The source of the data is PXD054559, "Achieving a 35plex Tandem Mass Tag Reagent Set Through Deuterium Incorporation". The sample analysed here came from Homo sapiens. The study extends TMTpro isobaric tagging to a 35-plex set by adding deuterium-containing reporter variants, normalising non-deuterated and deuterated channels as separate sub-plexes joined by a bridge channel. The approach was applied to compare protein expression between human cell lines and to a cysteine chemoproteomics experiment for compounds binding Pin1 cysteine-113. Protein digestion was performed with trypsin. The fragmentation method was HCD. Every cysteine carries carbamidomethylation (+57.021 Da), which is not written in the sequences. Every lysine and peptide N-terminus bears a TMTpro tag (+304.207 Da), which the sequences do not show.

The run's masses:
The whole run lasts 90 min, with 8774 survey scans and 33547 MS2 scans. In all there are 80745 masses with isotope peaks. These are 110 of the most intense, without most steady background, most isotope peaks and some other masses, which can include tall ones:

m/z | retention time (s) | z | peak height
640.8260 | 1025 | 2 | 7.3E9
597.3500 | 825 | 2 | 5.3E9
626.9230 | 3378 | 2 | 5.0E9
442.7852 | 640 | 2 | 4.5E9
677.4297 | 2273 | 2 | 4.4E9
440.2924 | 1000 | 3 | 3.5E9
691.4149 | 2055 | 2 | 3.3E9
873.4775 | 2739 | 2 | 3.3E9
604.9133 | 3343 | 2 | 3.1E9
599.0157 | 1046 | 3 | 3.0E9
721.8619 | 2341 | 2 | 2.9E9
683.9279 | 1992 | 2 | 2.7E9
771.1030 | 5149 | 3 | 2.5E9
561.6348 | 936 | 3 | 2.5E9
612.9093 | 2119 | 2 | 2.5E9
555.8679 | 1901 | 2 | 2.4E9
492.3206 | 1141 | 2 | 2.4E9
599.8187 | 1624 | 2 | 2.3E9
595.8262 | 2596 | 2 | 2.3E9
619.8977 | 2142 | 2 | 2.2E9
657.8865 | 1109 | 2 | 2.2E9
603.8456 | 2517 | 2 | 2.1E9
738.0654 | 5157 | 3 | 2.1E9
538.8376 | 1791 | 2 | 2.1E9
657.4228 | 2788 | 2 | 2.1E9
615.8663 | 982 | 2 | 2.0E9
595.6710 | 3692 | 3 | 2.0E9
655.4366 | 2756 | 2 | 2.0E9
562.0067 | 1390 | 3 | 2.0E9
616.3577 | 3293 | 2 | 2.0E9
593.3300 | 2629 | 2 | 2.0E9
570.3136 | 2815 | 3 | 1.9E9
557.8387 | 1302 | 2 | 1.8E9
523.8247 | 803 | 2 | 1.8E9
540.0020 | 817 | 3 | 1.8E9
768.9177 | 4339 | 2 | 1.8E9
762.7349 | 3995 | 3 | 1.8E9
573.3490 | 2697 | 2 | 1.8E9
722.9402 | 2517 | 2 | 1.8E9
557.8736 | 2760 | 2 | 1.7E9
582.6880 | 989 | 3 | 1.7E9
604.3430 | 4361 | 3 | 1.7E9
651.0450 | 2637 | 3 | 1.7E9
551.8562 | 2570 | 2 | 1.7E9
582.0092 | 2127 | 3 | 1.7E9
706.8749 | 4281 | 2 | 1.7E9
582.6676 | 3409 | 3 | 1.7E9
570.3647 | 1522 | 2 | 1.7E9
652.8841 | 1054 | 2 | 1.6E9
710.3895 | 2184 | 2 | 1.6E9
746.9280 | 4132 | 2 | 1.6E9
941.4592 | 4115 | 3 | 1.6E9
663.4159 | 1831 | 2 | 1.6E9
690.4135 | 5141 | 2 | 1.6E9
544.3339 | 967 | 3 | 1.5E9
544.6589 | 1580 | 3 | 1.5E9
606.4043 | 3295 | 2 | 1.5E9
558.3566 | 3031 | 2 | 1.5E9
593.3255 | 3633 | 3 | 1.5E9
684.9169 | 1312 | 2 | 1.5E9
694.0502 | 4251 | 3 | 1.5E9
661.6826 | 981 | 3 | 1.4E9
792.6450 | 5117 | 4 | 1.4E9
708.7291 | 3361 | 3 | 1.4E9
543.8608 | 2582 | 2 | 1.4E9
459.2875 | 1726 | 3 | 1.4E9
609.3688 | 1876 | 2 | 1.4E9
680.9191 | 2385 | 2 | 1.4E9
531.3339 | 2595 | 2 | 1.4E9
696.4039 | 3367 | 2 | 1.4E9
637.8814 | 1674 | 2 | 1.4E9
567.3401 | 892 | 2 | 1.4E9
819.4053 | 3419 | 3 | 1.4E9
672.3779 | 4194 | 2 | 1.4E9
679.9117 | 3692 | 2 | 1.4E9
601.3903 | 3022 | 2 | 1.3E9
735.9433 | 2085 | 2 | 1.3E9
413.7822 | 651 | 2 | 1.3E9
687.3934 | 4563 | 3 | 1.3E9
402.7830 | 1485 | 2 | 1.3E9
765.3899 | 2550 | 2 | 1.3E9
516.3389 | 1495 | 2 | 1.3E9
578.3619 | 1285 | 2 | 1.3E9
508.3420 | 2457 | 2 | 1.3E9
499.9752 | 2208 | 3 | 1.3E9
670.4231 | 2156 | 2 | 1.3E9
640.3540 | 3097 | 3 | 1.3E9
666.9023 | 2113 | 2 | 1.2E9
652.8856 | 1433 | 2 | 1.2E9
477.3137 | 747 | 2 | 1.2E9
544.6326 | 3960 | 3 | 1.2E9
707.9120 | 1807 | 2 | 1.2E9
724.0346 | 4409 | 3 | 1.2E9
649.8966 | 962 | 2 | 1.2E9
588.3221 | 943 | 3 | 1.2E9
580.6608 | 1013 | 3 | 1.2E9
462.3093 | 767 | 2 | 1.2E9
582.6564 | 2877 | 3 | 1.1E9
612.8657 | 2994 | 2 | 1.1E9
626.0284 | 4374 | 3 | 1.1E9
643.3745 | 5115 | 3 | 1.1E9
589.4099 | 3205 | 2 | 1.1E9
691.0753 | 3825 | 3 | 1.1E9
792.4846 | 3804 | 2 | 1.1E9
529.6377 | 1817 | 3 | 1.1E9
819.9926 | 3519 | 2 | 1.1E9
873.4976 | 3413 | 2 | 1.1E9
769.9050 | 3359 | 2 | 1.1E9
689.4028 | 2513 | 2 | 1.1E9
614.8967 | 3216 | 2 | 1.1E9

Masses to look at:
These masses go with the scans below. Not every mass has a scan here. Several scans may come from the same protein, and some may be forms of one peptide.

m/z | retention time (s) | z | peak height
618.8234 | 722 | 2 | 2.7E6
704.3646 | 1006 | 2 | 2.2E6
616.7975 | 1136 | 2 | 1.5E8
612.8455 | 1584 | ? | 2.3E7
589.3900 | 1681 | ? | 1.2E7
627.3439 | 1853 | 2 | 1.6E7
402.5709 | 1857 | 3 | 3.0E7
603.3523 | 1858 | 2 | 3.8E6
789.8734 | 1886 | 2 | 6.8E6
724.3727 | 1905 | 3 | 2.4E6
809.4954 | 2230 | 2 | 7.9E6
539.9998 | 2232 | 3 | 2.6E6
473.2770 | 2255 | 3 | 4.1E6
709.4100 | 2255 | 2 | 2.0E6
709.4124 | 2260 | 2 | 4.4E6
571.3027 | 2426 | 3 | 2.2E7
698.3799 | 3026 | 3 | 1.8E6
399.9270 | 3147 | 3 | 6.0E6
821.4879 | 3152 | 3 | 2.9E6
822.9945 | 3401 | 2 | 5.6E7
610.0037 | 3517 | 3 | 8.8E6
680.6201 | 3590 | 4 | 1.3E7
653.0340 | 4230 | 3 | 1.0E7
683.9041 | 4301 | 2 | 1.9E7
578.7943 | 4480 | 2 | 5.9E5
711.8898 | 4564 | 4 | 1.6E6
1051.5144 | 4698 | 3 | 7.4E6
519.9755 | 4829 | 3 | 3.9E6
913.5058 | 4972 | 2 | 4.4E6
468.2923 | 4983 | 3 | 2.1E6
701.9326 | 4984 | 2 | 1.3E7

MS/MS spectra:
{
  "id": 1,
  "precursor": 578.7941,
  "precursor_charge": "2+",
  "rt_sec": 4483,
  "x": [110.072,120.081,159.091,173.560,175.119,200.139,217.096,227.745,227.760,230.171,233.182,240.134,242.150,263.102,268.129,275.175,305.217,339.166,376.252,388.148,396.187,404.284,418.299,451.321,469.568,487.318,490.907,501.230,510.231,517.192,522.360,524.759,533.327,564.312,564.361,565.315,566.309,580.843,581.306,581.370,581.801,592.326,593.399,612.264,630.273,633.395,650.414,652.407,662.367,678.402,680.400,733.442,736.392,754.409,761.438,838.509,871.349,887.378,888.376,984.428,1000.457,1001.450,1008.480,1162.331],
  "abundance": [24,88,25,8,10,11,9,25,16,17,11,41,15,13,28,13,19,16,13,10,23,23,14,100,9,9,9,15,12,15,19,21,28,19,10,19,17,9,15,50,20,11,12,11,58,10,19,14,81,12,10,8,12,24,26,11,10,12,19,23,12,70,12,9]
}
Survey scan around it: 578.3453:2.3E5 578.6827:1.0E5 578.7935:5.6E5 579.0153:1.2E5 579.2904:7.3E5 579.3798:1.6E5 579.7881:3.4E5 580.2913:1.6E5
Putative peptide: no confident match

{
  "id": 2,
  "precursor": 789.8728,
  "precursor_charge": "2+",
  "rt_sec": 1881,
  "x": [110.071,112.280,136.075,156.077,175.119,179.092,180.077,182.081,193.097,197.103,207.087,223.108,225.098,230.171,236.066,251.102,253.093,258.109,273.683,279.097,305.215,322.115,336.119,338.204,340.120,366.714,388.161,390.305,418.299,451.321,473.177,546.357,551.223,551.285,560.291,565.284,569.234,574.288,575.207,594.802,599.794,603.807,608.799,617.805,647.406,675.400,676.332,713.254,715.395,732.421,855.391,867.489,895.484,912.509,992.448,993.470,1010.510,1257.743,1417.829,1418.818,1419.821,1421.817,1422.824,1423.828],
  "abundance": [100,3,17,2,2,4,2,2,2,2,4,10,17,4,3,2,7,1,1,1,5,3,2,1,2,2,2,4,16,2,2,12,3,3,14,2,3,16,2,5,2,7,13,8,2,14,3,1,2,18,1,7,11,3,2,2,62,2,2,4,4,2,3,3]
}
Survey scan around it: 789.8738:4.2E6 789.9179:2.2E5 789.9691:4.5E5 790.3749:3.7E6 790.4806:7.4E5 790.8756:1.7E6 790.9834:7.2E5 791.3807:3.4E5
Putative peptide: LQEGYDHSYY
Conf.: 0.99
Peak labels: imm H 110.071 | imm Y 136.075 | y1 182.081 | internal HS-CO 197.103 | internal HS-H2O 207.087 | internal SY-CO 223.108 | internal HS 225.098 | internal SY 251.102 | internal DH 253.093 | internal QE 258.109 | internal YD 279.097 | cleaved tag 305.215 | internal GYD 336.119 | internal HSY 388.161 | a1 390.305 | b1 418.299 | internal GYDH 473.177 | b2 546.357 | y4-H2O 551.223 | b7-H2O(2+) 565.284 | y4 569.234 | b7(2+) 574.288 | b8-H2O(2+) 608.799 | b8(2+) 617.805 | a3 647.406 | b3 675.400 | b4-NH3 715.395 | b4 732.421 | a5 867.489 | b5 895.484 | b6 1010.510

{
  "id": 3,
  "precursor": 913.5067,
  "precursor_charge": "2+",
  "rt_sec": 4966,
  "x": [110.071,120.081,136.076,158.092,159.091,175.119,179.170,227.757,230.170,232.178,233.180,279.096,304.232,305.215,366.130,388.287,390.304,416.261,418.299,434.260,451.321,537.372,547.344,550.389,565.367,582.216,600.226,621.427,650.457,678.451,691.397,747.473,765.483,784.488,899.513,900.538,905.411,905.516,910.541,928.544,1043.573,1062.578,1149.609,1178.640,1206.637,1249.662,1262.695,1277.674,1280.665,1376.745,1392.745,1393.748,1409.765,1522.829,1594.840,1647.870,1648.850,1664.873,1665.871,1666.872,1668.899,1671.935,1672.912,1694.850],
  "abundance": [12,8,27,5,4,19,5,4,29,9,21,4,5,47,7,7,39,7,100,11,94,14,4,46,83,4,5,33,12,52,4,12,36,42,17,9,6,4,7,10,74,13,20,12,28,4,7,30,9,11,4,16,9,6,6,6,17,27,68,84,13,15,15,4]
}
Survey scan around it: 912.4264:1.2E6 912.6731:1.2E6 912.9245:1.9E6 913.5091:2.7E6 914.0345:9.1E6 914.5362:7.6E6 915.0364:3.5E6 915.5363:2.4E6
Putative peptide: ELGSLNSYLEQLR
Conf.: 0.90
Peak labels: imm Y 136.076 | y1-NH3 158.092 | y1 175.119 | cleaved tag 305.215 | y3 416.261 | b1 434.260 | b2 547.344 | b4 691.397 | y12 1392.745

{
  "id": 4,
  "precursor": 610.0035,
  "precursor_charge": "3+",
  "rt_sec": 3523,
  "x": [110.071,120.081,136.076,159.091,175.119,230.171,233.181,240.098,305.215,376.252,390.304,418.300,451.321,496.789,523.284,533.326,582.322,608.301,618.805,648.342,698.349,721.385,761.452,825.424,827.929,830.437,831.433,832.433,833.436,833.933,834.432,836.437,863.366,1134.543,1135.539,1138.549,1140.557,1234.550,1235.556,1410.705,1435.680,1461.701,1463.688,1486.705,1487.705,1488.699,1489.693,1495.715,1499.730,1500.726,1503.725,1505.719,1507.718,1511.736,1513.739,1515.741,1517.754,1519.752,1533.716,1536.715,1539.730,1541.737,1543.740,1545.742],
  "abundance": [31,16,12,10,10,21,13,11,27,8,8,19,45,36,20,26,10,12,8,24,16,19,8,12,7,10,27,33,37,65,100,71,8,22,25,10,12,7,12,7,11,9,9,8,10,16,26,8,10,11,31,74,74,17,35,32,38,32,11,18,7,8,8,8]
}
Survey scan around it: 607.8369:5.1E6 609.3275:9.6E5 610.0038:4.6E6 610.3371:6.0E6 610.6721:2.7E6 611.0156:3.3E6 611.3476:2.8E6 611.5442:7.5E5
Putative peptide: unassigned

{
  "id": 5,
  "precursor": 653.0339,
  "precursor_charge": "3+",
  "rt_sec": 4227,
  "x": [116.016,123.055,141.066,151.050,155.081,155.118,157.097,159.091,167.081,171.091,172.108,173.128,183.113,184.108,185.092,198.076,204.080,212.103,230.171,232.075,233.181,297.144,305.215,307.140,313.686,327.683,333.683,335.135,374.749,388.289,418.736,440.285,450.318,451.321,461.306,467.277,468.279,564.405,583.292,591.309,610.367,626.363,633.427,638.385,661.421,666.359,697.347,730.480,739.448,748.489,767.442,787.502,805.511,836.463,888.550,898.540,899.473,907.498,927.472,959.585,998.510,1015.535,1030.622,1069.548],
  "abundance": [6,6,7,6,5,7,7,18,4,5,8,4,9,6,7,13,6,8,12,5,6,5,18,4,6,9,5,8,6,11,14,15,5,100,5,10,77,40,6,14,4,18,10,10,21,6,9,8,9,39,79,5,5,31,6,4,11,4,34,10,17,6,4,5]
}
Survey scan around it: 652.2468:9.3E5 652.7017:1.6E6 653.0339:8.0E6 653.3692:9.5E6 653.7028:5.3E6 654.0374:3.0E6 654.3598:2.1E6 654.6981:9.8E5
Putative peptide: YWLCAAT(-h2o)GPSIK
Conf.: 0.90
Peak labels: internal T(-h2o)G-H2O 123.055 | internal T(-h2o)G 141.066 | internal AT(-h2o) 155.081 | internal PS-CO 157.097 | imm W 159.091 | internal PS-H2O 167.081 | internal PS 185.092 | internal CA-CO 204.080 | internal AT(-h2o)G 212.103 | internal CA 232.075 | cleaved tag 305.215 | y4(2+) 374.749 | a1 440.285 | y1 451.321 | b1 468.279 | y2 564.405 | a2 626.363 | y3-H2O 633.427 | y4-H2O 730.480 | a3 739.448 | y4 748.489 | b3 767.442 | y5-H2O 787.502 | y5 805.511 | y6 888.550 | a4 899.473 | b4 927.472 | y7 959.585 | b5 998.510 | y8 1030.622 | b6 1069.548

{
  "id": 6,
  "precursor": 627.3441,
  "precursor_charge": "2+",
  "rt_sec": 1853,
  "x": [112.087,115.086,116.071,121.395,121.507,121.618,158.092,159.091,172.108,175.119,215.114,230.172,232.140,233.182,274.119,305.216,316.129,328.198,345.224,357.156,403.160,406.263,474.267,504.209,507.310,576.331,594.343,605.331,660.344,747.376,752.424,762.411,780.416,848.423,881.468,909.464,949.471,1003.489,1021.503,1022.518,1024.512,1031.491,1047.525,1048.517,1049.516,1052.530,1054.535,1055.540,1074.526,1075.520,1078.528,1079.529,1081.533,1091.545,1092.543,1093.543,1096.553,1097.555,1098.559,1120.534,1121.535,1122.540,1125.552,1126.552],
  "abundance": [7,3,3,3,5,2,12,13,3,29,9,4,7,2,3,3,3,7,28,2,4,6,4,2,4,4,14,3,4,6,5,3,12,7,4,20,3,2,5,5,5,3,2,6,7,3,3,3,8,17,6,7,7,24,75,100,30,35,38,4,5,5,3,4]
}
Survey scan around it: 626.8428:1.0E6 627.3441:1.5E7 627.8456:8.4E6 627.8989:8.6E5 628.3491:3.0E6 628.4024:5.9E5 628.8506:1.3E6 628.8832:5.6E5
Putative peptide: TTSWELGR
Conf.: 0.99
Peak labels: imm R-NH3 112.087 | y1-NH3 158.092 | imm W 159.091 | y1 175.119 | y2-NH3 215.114 | y2 232.140 | cleaved tag 305.216 | y3-NH3 328.198 | y3 345.224 | internal SWE 403.160 | b1 406.263 | y4 474.267 | internal TSWE 504.209 | b2 507.310 | b3-H2O 576.331 | b3 594.343 | y5 660.344 | y6 747.376 | a4 752.424 | b4-H2O 762.411 | b4 780.416 | y7 848.423 | a5 881.468 | b5 909.464

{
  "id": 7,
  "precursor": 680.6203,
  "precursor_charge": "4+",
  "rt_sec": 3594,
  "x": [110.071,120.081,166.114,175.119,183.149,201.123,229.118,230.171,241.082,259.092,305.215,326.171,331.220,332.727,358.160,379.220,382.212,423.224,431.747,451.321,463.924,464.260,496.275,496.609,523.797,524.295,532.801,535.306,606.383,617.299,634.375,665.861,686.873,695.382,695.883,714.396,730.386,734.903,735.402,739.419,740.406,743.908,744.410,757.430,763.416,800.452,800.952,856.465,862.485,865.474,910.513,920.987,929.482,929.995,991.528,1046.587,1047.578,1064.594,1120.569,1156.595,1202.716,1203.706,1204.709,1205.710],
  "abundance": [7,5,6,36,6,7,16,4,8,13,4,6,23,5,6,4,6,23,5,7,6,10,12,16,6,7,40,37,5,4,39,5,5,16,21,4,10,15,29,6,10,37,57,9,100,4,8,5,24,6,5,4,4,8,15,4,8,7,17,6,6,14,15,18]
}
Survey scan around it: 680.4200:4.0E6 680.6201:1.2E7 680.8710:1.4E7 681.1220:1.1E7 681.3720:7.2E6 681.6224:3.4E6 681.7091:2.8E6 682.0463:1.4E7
Putative peptide: TEVEVEELPPIDHGIPITDRR
Conf.: 0.99
Peak labels: imm H 110.071 | y2(2+) 166.114 | y1 175.119 | internal EV-CO 201.123 | internal EV 229.118 | internal EE-H2O 241.082 | internal EE 259.092 | cleaved tag 305.215 | internal PID 326.171 | y2 331.220 | internal EVE 358.160 | y6(2+) 379.220 | internal PPID 423.224 | y12(3+) 463.924 | y13(3+) 496.275 | y13(3+) 13C 496.609 | y9-H2O(2+) 523.797 | y9-H2O(2+) 13C 524.295 | y9(2+) 532.801 | b2 535.306 | a3 606.383 | internal PPIDHG 617.299 | b3 634.375 | y12-NH3(2+) 686.873 | y12(2+) 695.382 | y12(2+) 13C 695.883 | y13-H2O(2+) 734.903 | y13-NH3(2+) 735.402 | y6-H2O 739.419 | y6-NH3 740.406 | y13(2+) 743.908 | y13(2+) 13C 744.410 | y6 757.430 | b4 763.416 | y14(2+) 800.452 | y14(2+) 13C 800.952 | y15-NH3(2+) 856.465 | b5 862.485 | y8-NH3 910.513 | y16-NH3(2+) 920.987 | b6 991.528 | y9-H2O 1046.587 | y9-NH3 1047.578 | y9 1064.594 | b7 1120.569

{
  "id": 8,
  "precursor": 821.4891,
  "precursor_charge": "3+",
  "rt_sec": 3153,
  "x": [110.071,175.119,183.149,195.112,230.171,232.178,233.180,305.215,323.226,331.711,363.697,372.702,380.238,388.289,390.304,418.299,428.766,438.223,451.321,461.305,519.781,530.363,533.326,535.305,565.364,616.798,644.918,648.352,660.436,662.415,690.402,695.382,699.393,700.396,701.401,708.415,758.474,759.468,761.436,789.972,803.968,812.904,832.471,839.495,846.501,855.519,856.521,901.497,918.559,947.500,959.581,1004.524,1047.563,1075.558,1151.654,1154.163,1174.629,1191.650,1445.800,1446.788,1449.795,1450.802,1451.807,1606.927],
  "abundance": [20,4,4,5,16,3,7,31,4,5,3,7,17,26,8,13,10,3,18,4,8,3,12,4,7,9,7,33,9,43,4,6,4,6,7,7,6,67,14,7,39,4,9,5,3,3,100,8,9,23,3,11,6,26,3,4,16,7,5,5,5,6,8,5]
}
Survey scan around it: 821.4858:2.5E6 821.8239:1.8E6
Putative peptide: IDDIADGAVKPPPNK
Conf.: 0.99
Peak labels: internal PP 195.112 | cleaved tag 305.215 | y3(2+) 331.711 | y4(2+) 380.238 | a1 390.304 | b1 418.299 | y5(2+) 428.766 | y1 451.321 | internal KP 530.363 | b2 533.326 | y2 565.364 | y6(2+) 644.918 | b3 648.352 | internal GAVK 660.436 | y3 662.415 | y9(2+) 758.474 | y4 759.468 | b4 761.436 | b10(2+) 803.968 | b5 832.471 | y5-NH3 839.495 | y5 856.521 | b6 947.500 | b7 1004.524 | a8 1047.563 | b8 1075.558 | b9 1174.629 | b10 1606.927

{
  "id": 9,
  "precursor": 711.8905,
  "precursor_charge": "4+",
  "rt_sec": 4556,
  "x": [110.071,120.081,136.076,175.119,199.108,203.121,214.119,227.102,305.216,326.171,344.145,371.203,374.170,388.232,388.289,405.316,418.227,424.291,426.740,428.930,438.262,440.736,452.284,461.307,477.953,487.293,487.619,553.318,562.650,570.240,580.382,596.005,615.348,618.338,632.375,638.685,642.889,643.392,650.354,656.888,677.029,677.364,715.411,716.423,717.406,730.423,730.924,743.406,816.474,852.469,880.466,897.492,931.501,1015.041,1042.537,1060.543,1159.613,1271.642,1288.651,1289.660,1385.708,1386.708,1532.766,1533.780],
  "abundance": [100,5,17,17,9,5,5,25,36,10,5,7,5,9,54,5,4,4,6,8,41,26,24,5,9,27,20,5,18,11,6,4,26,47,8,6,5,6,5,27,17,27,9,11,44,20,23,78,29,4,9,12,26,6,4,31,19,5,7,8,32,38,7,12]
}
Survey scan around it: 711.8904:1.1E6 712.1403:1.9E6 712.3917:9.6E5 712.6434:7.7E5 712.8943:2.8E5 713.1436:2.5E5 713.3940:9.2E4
Putative peptide: FYQHKFPEVEDVVMVNVR
Conf.: 0.99
Peak labels: imm H 110.071 | imm F 120.081 | imm Y 136.076 | y1 175.119 | internal PE-CO 199.108 | internal VN 214.119 | internal PE 227.102 | cleaved tag 305.216 | internal PEV 326.171 | internal VED 344.145 | y3-NH3 371.203 | internal FPE 374.170 | y3 388.232 | a1 424.291 | b5(3+) 438.262 | b4(2+) 440.736 | b1 452.284 | y4 487.293 | b8(3+) 562.650 | internal PEVED 570.240 | internal KF 580.382 | b2 615.348 | y5 618.338 | b10(3+) 638.685 | b5(2+) 656.888 | b11(3+) 677.029 | b11(3+) 13C 677.364 | a3 715.411 | y6 717.406 | b6(2+) 730.423 | b6(2+) 13C 730.924 | b3 743.406 | y7 816.474 | a4 852.469 | b4 880.466 | y8 931.501 | b11(2+) 1015.041 | y9-H2O 1042.537 | y9 1060.543 | y10 1159.613 | y11-NH3 1271.642 | y11 1288.651 | y11 13C 1289.660 | y12 1385.708 | y12 13C 1386.708 | y13 1532.766 | y13 13C 1533.780

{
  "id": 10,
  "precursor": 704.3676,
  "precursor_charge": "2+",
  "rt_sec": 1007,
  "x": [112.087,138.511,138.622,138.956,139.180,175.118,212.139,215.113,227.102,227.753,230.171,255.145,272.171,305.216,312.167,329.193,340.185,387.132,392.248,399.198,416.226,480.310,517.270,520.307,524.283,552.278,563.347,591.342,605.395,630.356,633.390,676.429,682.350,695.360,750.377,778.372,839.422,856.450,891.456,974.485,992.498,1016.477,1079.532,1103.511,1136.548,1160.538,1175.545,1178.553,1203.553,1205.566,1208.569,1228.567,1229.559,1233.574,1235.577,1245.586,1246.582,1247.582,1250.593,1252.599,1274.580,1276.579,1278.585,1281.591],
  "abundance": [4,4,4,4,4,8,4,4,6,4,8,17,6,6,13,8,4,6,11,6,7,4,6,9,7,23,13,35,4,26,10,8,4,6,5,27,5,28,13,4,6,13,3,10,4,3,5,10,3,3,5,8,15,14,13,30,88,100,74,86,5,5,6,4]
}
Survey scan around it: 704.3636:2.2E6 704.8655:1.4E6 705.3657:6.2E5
Putative peptide: SCPELTSGPR
Conf.: 0.99
Peak labels: imm R-NH3 112.087 | y1 175.118 | y2-NH3 255.145 | y2 272.171 | cleaved tag 305.216 | y3-NH3 312.167 | y3 329.193 | internal PEL 340.185 | internal CPE 387.132 | b1 392.248 | y4-NH3 399.198 | y4 416.226 | y5 517.270 | a2 524.283 | b2 552.278 | y6 630.356 | parent-H2O(2+) 695.360 | a4 750.377 | b4 778.372 | y8-NH3 839.422 | y8 856.450 | b5 891.456 | b6-H2O 974.485 | b6 992.498 | y9 1016.477 | b7 1079.532 | b8 1136.548

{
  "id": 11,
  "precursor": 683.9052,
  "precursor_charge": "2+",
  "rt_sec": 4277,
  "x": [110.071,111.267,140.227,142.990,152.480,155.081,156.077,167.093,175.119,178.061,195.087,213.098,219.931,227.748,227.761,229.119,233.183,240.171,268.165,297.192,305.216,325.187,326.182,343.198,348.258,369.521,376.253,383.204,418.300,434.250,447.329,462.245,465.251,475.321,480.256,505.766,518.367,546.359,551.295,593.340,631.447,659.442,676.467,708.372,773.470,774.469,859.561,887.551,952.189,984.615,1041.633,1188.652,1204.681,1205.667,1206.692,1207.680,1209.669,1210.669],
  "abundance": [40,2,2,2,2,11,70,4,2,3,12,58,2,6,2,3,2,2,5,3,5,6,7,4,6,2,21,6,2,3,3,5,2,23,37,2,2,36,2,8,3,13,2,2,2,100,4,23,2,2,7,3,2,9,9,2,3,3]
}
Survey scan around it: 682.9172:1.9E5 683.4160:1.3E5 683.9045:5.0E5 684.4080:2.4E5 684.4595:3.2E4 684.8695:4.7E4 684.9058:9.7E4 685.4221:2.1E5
Putative peptide: AVAIDLPGLGH
Conf.: 0.99
Peak labels: imm H 110.071 | internal PG 155.081 | y1 156.077 | y2-H2O 195.087 | y2 213.098 | internal ID 229.119 | internal LPG 268.165 | cleaved tag 305.216 | internal PGLG 325.187 | y3 326.182 | a1 348.258 | b1 376.253 | y4 383.204 | a2 447.329 | b2 475.321 | y5 480.256 | a3 518.367 | b3 546.359 | y6 593.340 | a4 631.447 | b4 659.442 | y7 708.372 | b5 774.469 | a6 859.561 | b6 887.551 | b7 984.615 | b8 1041.633

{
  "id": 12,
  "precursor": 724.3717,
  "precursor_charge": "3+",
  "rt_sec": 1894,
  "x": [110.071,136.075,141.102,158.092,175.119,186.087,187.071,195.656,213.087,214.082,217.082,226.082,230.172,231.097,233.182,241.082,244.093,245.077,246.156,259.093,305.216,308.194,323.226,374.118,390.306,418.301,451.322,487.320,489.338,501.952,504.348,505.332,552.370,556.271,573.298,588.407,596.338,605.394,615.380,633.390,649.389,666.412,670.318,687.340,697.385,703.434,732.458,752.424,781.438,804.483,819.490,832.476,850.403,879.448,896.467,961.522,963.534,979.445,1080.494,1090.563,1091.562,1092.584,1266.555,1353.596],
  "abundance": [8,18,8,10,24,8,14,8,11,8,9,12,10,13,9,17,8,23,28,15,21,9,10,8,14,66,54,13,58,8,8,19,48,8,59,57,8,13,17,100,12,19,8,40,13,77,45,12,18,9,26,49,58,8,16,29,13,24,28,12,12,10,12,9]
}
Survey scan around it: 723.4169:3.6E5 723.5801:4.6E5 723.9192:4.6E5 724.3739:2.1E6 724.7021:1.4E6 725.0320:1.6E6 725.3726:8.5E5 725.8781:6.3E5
Putative peptide: LAVDEEENADN(deam)NTK
Conf.: 0.90
Alternative assignments: LAVDEEENADNN(deam)TK (0.05)
The doubt is over which residue is modified.
Peak labels for the leading candidate: cleaved tag 305.216 | internal DEE 374.118 | a1 390.306 | b1 418.301 | y1 451.322 | b2 489.338 | y2 552.370 | b3 588.407 | y3-NH3 649.389 | y3 666.412 | y9(2+) 670.318 | b4 703.434 | y4 781.438 | a5 804.483 | b5 832.476 | y5-NH3 879.448 | y5 896.467 | b6 961.522 | b7 1090.563 | b7 13C 1091.562

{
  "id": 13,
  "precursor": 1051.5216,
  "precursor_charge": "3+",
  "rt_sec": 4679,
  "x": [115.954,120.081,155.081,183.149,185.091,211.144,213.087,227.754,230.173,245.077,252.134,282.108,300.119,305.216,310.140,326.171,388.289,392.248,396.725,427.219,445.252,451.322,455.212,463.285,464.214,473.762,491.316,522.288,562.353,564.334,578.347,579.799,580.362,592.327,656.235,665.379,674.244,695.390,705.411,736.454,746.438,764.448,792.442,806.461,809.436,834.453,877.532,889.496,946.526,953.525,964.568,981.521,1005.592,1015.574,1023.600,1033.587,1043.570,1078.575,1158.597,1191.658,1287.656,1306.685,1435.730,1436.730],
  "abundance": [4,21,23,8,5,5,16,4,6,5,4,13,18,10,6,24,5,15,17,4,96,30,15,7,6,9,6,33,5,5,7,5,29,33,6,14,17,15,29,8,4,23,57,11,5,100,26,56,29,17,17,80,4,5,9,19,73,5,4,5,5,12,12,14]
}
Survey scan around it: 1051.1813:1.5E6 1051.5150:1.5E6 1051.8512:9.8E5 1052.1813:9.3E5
Putative peptide: SAELEFPLDEPDSMGADPGPPDEK isolated at M+1
Conf.: 0.90
Peak labels: imm F 120.081 | internal PG 155.081 | internal PL-CO 183.149 | internal PD-CO 185.091 | internal PL 211.144 | internal PD 213.087 | internal DE 245.077 | internal PGP 252.134 | internal PDS-H2O 282.108 | internal PDS 300.119 | cleaved tag 305.216 | internal PPD 310.140 | internal PLD 326.171 | b1 392.248 | y4(2+) 396.725 | y5(2+) 445.252 | y1 451.322 | internal PLDE 455.212 | b2 463.285 | internal PGPPD 464.214 | y6(2+) 473.762 | y7(2+) 522.288 | y2-H2O 562.353 | a3 564.334 | y8(2+) 579.799 | y2 580.362 | b3 592.327 | y3 695.390 | b4 705.411 | y4 792.442 | a5 806.461 | b5 834.453 | y5 889.496 | y6 946.526 | a6 953.525 | b6 981.521 | y7 1043.570 | b7 1078.575 | y8 1158.597 | b8 1191.658 | b9 1306.685 | b10 1435.730 | b10 13C 1436.730

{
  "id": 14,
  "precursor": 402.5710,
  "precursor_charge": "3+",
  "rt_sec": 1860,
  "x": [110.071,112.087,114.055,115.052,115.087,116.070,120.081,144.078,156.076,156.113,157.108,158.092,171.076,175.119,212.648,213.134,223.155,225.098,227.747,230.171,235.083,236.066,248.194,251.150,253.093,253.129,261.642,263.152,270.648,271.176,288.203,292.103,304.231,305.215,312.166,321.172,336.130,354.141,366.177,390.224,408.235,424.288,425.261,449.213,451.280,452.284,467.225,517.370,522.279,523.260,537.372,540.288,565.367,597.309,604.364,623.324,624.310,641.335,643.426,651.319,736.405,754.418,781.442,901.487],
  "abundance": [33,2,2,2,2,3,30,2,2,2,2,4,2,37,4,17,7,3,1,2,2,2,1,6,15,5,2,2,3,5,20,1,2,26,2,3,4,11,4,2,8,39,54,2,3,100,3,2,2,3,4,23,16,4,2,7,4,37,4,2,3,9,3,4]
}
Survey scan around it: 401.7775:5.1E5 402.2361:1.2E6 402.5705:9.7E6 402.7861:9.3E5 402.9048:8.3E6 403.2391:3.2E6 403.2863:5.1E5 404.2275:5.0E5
Putative peptide: FITDHIR
Conf.: 0.99
Peak labels: imm H 110.071 | imm R-NH3 112.087 | imm F 120.081 | y1-H2O 157.108 | y1-NH3 158.092 | y1 175.119 | y3(2+) 213.134 | internal HI-CO 223.155 | internal DH-CO 225.098 | internal HI 251.150 | internal DH 253.093 | y4-H2O(2+) 261.642 | y4(2+) 270.648 | y2-NH3 271.176 | y2 288.203 | cleaved tag 305.215 | y5-H2O(2+) 312.166 | y5(2+) 321.172 | internal TDH-H2O 336.130 | internal TDH 354.141 | internal DHI 366.177 | y3-NH3 408.235 | a1 424.288 | y3 425.261 | b1 452.284 | internal ITDH 467.225 | y4-H2O 522.279 | y4-NH3 523.260 | a2 537.372 | y4 540.288 | b2 565.367 | y5-H2O 623.324 | y5-NH3 624.310 | y5 641.335 | y6-H2O 736.405 | y6 754.418 | b4 781.442

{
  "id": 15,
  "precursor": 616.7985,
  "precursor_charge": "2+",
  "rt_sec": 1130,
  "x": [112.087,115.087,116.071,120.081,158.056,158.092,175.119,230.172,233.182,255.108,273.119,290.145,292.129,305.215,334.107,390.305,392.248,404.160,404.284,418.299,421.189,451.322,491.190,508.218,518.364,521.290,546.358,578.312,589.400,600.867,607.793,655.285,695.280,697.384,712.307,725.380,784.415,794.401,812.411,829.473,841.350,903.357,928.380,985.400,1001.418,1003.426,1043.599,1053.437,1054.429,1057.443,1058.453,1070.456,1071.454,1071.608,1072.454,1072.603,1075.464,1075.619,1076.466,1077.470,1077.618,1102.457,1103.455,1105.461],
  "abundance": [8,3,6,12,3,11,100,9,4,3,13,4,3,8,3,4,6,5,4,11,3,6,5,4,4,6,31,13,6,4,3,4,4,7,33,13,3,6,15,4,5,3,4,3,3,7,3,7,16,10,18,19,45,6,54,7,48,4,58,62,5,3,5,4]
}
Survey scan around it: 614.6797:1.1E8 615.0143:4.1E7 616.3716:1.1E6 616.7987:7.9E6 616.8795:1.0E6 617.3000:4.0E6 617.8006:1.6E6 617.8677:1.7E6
Putative peptide: SEGFSMDR
Conf.: 0.99
Peak labels: imm R-NH3 112.087 | imm F 120.081 | y1-NH3 158.092 | y1 175.119 | y2-NH3 273.119 | y2 290.145 | internal GFS 292.129 | cleaved tag 305.215 | internal SMD 334.107 | b1 392.248 | y3-NH3 404.160 | y3 421.189 | y4-NH3 491.190 | y4 508.218 | b2 521.290 | b3 578.312 | parent-H2O(2+) 607.793 | y5 655.285 | y6-NH3 695.280 | a4 697.384 | y6 712.307 | b4 725.380 | a5 784.415 | b5-H2O 794.401 | b5 812.411 | y7 841.350

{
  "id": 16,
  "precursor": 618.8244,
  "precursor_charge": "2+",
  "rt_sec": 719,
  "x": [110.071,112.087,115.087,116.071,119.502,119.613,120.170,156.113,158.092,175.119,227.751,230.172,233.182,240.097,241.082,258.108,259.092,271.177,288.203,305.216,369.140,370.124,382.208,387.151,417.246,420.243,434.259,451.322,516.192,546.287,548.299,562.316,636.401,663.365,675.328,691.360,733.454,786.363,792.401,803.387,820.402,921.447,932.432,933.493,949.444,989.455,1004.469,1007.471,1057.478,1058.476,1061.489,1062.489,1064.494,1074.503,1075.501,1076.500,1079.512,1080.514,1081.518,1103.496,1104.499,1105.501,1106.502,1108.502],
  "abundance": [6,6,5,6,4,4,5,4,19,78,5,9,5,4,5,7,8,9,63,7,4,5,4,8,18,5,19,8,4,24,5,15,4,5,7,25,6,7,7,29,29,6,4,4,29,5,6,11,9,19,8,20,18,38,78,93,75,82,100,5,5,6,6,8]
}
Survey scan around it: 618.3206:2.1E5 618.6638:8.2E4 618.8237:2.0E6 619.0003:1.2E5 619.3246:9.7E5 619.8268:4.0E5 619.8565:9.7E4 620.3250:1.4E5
Putative peptide: EQEEELR
Conf.: 0.99
Peak labels: imm R-NH3 112.087 | y1-NH3 158.092 | y1 175.119 | y2-NH3 271.177 | y2 288.203 | cleaved tag 305.216 | internal QEE-H2O 369.140 | internal QEE 387.151 | y3 417.246 | b1 434.259 | internal QEEE 516.192 | y4 546.287 | b2 562.316 | a3 663.365 | y5 675.328 | b3 691.360 | y6-NH3 786.363 | a4 792.401 | y6 803.387 | b4 820.402 | a5 921.447 | b5 949.444

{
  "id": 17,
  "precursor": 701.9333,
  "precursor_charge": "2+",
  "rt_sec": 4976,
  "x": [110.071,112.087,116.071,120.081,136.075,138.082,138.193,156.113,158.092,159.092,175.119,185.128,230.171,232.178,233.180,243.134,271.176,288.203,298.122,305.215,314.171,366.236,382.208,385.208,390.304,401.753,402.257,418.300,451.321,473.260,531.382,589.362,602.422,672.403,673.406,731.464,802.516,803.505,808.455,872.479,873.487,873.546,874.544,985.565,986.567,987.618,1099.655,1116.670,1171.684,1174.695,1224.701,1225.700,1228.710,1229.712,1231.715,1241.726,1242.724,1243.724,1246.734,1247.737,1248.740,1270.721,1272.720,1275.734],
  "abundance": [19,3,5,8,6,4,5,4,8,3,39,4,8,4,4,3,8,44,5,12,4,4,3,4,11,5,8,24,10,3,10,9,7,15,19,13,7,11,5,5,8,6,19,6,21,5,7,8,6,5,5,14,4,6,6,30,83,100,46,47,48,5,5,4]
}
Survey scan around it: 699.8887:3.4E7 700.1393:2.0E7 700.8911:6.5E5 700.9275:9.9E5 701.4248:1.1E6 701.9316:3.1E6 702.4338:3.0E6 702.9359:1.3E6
Putative peptide: LLAEAALELR
Conf.: 0.99
Peak labels: imm R-NH3 112.087 | y1-NH3 158.092 | y1 175.119 | y2-NH3 271.176 | y2 288.203 | cleaved tag 305.215 | internal LAE 314.171 | internal LAEA 385.208 | a1 390.304 | b1 418.300 | b2 531.382 | b3 602.422 | y6 672.403 | b4 731.464 | y8 872.479 | b6 873.546 | y9 985.565

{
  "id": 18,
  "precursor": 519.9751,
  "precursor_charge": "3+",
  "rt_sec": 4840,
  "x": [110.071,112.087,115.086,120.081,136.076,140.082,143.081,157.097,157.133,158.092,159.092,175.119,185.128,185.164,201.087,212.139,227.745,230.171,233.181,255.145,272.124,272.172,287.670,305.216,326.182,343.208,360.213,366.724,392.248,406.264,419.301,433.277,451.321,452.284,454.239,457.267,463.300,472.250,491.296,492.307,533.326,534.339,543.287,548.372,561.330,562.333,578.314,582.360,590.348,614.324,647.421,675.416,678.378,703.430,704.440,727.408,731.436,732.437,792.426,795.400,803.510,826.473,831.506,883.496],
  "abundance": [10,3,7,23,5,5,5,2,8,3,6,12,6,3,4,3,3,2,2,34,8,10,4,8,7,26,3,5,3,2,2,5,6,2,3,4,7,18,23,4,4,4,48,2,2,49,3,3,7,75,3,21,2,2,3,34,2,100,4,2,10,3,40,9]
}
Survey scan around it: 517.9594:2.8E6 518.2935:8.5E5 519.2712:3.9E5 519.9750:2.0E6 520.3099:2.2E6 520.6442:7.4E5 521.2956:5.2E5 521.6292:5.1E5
Putative peptide: WALGVIAAEAPR
Conf.: 0.99
Peak labels: imm R-NH3 112.087 | internal AA-CO 115.086 | internal AA 143.081 | internal GV 157.097 | internal AL-CO 157.133 | y1-NH3 158.092 | imm W 159.092 | y1 175.119 | internal AL 185.128 | internal AE 201.087 | y2-NH3 255.145 | internal AAE 272.124 | y2 272.172 | cleaved tag 305.216 | y3-NH3 326.182 | y3 343.208 | y4-H2O 454.239 | a1 463.300 | y4 472.250 | b1 491.296 | a2 534.339 | y5 543.287 | b2 562.333 | y6 614.324 | a3 647.421 | b3 675.416 | a4 704.440 | y7 727.408 | b4 732.437 | a5 803.510 | y8 826.473 | b5 831.506 | y9 883.496

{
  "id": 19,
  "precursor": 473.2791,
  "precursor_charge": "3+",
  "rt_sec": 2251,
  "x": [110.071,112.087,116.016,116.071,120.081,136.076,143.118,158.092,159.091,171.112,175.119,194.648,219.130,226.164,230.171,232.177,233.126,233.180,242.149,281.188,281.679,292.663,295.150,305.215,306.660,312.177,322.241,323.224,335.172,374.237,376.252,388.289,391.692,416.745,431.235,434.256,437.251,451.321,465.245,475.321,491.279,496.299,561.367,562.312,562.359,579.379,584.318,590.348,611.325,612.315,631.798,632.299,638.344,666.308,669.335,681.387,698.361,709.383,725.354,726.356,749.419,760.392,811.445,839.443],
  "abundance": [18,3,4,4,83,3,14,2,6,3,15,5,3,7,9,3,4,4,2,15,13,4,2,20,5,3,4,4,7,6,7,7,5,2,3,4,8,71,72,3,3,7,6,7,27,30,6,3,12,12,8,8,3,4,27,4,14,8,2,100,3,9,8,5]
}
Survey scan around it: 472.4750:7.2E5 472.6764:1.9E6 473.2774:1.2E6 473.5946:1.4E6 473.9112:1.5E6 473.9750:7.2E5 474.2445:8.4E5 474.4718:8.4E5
Putative peptide: CFGGLQK
Conf.: 0.90
Peak labels: imm F 120.081 | internal GL-CO 143.118 | internal GL 171.112 | y1(2+) 226.164 | internal LQ 242.149 | y2-NH3(2+) 281.679 | cleaved tag 305.215 | a1 437.251 | y1 451.321 | b1 465.245 | y2-H2O 561.367 | y2 579.379 | a2 584.318 | b2 612.315 | b3 669.335 | a4 698.361 | b4 726.356 | a5 811.445 | b5 839.443

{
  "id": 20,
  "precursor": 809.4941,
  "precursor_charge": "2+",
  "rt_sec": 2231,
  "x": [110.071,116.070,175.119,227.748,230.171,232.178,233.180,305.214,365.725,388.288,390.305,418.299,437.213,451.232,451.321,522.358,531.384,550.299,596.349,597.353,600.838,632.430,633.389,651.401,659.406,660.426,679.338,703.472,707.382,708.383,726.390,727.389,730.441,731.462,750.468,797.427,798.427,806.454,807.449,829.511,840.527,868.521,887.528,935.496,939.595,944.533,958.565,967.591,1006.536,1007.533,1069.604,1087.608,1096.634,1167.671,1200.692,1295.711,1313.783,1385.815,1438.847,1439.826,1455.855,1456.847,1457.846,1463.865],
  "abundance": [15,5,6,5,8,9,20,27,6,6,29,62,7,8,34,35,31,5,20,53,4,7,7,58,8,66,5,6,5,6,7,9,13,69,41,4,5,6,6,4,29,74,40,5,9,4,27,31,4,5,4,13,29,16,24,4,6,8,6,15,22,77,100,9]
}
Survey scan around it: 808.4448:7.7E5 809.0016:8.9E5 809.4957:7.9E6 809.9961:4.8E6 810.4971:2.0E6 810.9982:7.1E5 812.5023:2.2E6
Putative peptide: ILEAHVEAK
Conf.: 0.99
Peak labels: imm H 110.071 | cleaved tag 305.214 | a1 390.305 | b1 418.299 | internal EAHV 437.213 | internal LEAH 451.232 | y1 451.321 | y2 522.358 | b2 531.384 | a3 632.430 | y3-H2O 633.389 | y3 651.401 | b3 660.426 | a4 703.472 | b4 731.462 | y4 750.468 | a5 840.527 | b5 868.521 | y5 887.528 | a6 939.595 | y6 958.565 | b6 967.591 | y7-H2O 1069.604 | y7 1087.608 | b7 1096.634 | b8 1167.671 | y8 1200.692

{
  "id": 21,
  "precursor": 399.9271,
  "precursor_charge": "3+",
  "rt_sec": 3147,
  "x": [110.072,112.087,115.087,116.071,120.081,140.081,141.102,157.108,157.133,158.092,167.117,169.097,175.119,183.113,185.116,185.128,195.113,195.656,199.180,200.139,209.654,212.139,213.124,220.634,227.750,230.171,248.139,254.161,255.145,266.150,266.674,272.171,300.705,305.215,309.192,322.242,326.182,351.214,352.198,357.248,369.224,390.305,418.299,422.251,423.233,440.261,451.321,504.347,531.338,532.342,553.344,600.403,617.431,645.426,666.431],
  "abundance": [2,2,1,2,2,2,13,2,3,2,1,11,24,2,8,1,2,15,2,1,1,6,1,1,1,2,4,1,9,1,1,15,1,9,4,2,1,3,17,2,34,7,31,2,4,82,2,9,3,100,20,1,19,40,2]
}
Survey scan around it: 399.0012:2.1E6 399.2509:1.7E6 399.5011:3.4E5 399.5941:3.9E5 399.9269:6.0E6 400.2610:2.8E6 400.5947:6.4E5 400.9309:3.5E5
Putative peptide: INLIAPPR
Conf.: 0.99
Peak labels: imm R-NH3 112.087 | internal AP-CO 141.102 | y1-H2O 157.108 | internal IA-CO 157.133 | y1-NH3 158.092 | internal PP-CO 167.117 | internal AP 169.097 | y1 175.119 | y3(2+) 185.116 | internal IA 185.128 | internal PP 195.113 | y4(2+) 220.634 | y2-H2O 254.161 | y2-NH3 255.145 | internal APP 266.150 | y2 272.171 | cleaved tag 305.215 | y3-H2O 351.214 | y3-NH3 352.198 | y3 369.224 | a1 390.305 | b1 418.299 | y4-H2O 422.251 | y4-NH3 423.233 | y4 440.261 | a2 504.347 | b2 532.342 | y5 553.344 | a3 617.431 | b3 645.426 | y6 666.431

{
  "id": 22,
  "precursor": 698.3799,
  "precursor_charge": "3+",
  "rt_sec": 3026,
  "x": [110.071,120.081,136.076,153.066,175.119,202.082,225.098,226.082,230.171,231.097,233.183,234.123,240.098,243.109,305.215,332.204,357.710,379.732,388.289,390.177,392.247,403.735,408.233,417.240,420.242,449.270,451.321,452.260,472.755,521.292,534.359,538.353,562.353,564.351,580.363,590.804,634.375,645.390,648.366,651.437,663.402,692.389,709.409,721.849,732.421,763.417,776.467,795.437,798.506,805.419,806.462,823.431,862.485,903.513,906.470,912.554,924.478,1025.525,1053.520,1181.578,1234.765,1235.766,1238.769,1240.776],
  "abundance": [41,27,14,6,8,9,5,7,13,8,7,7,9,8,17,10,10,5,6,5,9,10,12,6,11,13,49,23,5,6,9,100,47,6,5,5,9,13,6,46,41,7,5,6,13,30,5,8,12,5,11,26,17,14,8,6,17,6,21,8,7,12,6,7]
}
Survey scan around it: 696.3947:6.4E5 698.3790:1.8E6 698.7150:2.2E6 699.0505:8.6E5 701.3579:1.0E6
Putative peptide: SGLTCTEQNFISK
Conf.: 0.99
Peak labels: imm F 120.081 | internal TE 231.097 | internal QN 243.109 | cleaved tag 305.215 | internal QNF 390.177 | b1 392.247 | b2 449.270 | y1 451.321 | a3 534.359 | y2 538.353 | b3 562.353 | b4-H2O 645.390 | y3 651.437 | b4 663.402 | a5 795.437 | y4 798.506 | b5-H2O 805.419 | b5 823.431 | b6-H2O 906.470 | y5 912.554 | b6 924.478 | a7 1025.525 | b7 1053.520 | b8 1181.578

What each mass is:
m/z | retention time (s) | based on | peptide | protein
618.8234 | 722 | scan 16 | EQEEELR | HDGFL2 (or a close relative)
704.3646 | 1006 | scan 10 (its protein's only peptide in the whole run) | SCPELTSGPR | CHAF1A (rests on one peptide)
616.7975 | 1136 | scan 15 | SEGFSMDR | HDGFL2
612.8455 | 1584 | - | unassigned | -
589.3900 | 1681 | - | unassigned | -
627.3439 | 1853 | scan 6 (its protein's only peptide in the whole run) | TTSWELGR | AARSD1 (rests on one peptide)
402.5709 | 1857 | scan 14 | FITDHIR | ESD
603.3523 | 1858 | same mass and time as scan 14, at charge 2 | FITDHIR | ESD
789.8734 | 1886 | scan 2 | LQEGYDHSYY | ESD
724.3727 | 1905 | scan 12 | LAVDEEENADN(deam)NTK (site uncertain) | TFRC
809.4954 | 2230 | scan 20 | ILEAHVEAK | TRIM72
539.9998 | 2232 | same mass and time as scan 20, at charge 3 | ILEAHVEAK | TRIM72
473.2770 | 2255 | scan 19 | CFGGLQK | ESD
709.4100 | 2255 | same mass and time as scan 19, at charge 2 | CFGGLQK | ESD
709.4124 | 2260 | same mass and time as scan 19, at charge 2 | CFGGLQK | ESD
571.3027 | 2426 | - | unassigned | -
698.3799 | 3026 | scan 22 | SGLTCTEQNFISK | ESD
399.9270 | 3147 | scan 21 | INLIAPPR | EIF2S1
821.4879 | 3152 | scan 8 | IDDIADGAVKPPPNK | HDGFL2
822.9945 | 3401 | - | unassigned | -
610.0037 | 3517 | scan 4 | unassigned | -
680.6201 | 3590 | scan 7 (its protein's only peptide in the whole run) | TEVEVEELPPIDHGIPITDRR | IMPACT (rests on one peptide)
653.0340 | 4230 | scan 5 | YWLCAAT(-h2o)GPSIK | RACK1
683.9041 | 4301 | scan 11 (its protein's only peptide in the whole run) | AVAIDLPGLGH | ABHD14B (rests on one peptide)
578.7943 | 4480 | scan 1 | unassigned | -
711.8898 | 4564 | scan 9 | FYQHKFPEVEDVVMVNVR | EIF2S1
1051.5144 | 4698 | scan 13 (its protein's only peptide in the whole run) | SAELEFPLDEPDSMGADPGPPDEK isolated at M+1 | DGCR8 (rests on one peptide)
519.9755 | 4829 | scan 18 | WALGVIAAEAPR | TRIM72
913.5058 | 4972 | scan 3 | ELGSLNSYLEQLR | TRIM72
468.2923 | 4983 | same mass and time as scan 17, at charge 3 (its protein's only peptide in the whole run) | LLAEAALELR | ZFYVE19 (rests on one peptide)
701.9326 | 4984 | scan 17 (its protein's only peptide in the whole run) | LLAEAALELR | ZFYVE19 (rests on one peptide)

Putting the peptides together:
- Scans 2, 14, 19 and 22: 4 peptides of S-formylglutathione hydrolase (ESD, P10768). These scans cover residues 11-17, 52-64, 254-263 and 268-274 of its 282 residues.
- Scans 3, 18 and 20: 3 peptides of Tripartite motif-containing protein 72 (TRIM72, Q6ZMU5). These scans cover residues 208-220, 357-368 and 390-398 of its 477 residues.
- Scans 8, 15 and 16: 3 peptides of Hepatoma-derived growth factor-related protein 2 (HDGFL2, Q7Z4V5). These scans cover residues 25-39, 334-340 and 454-461 of its 671 residues. 1 of the peptides could also come from a close relative.
- Scans 9 and 21: 2 peptides of Eukaryotic translation initiation factor 2 subunit 1 (EIF2S1, P05198). These scans cover residues 8-25 and 227-234 of its 315 residues.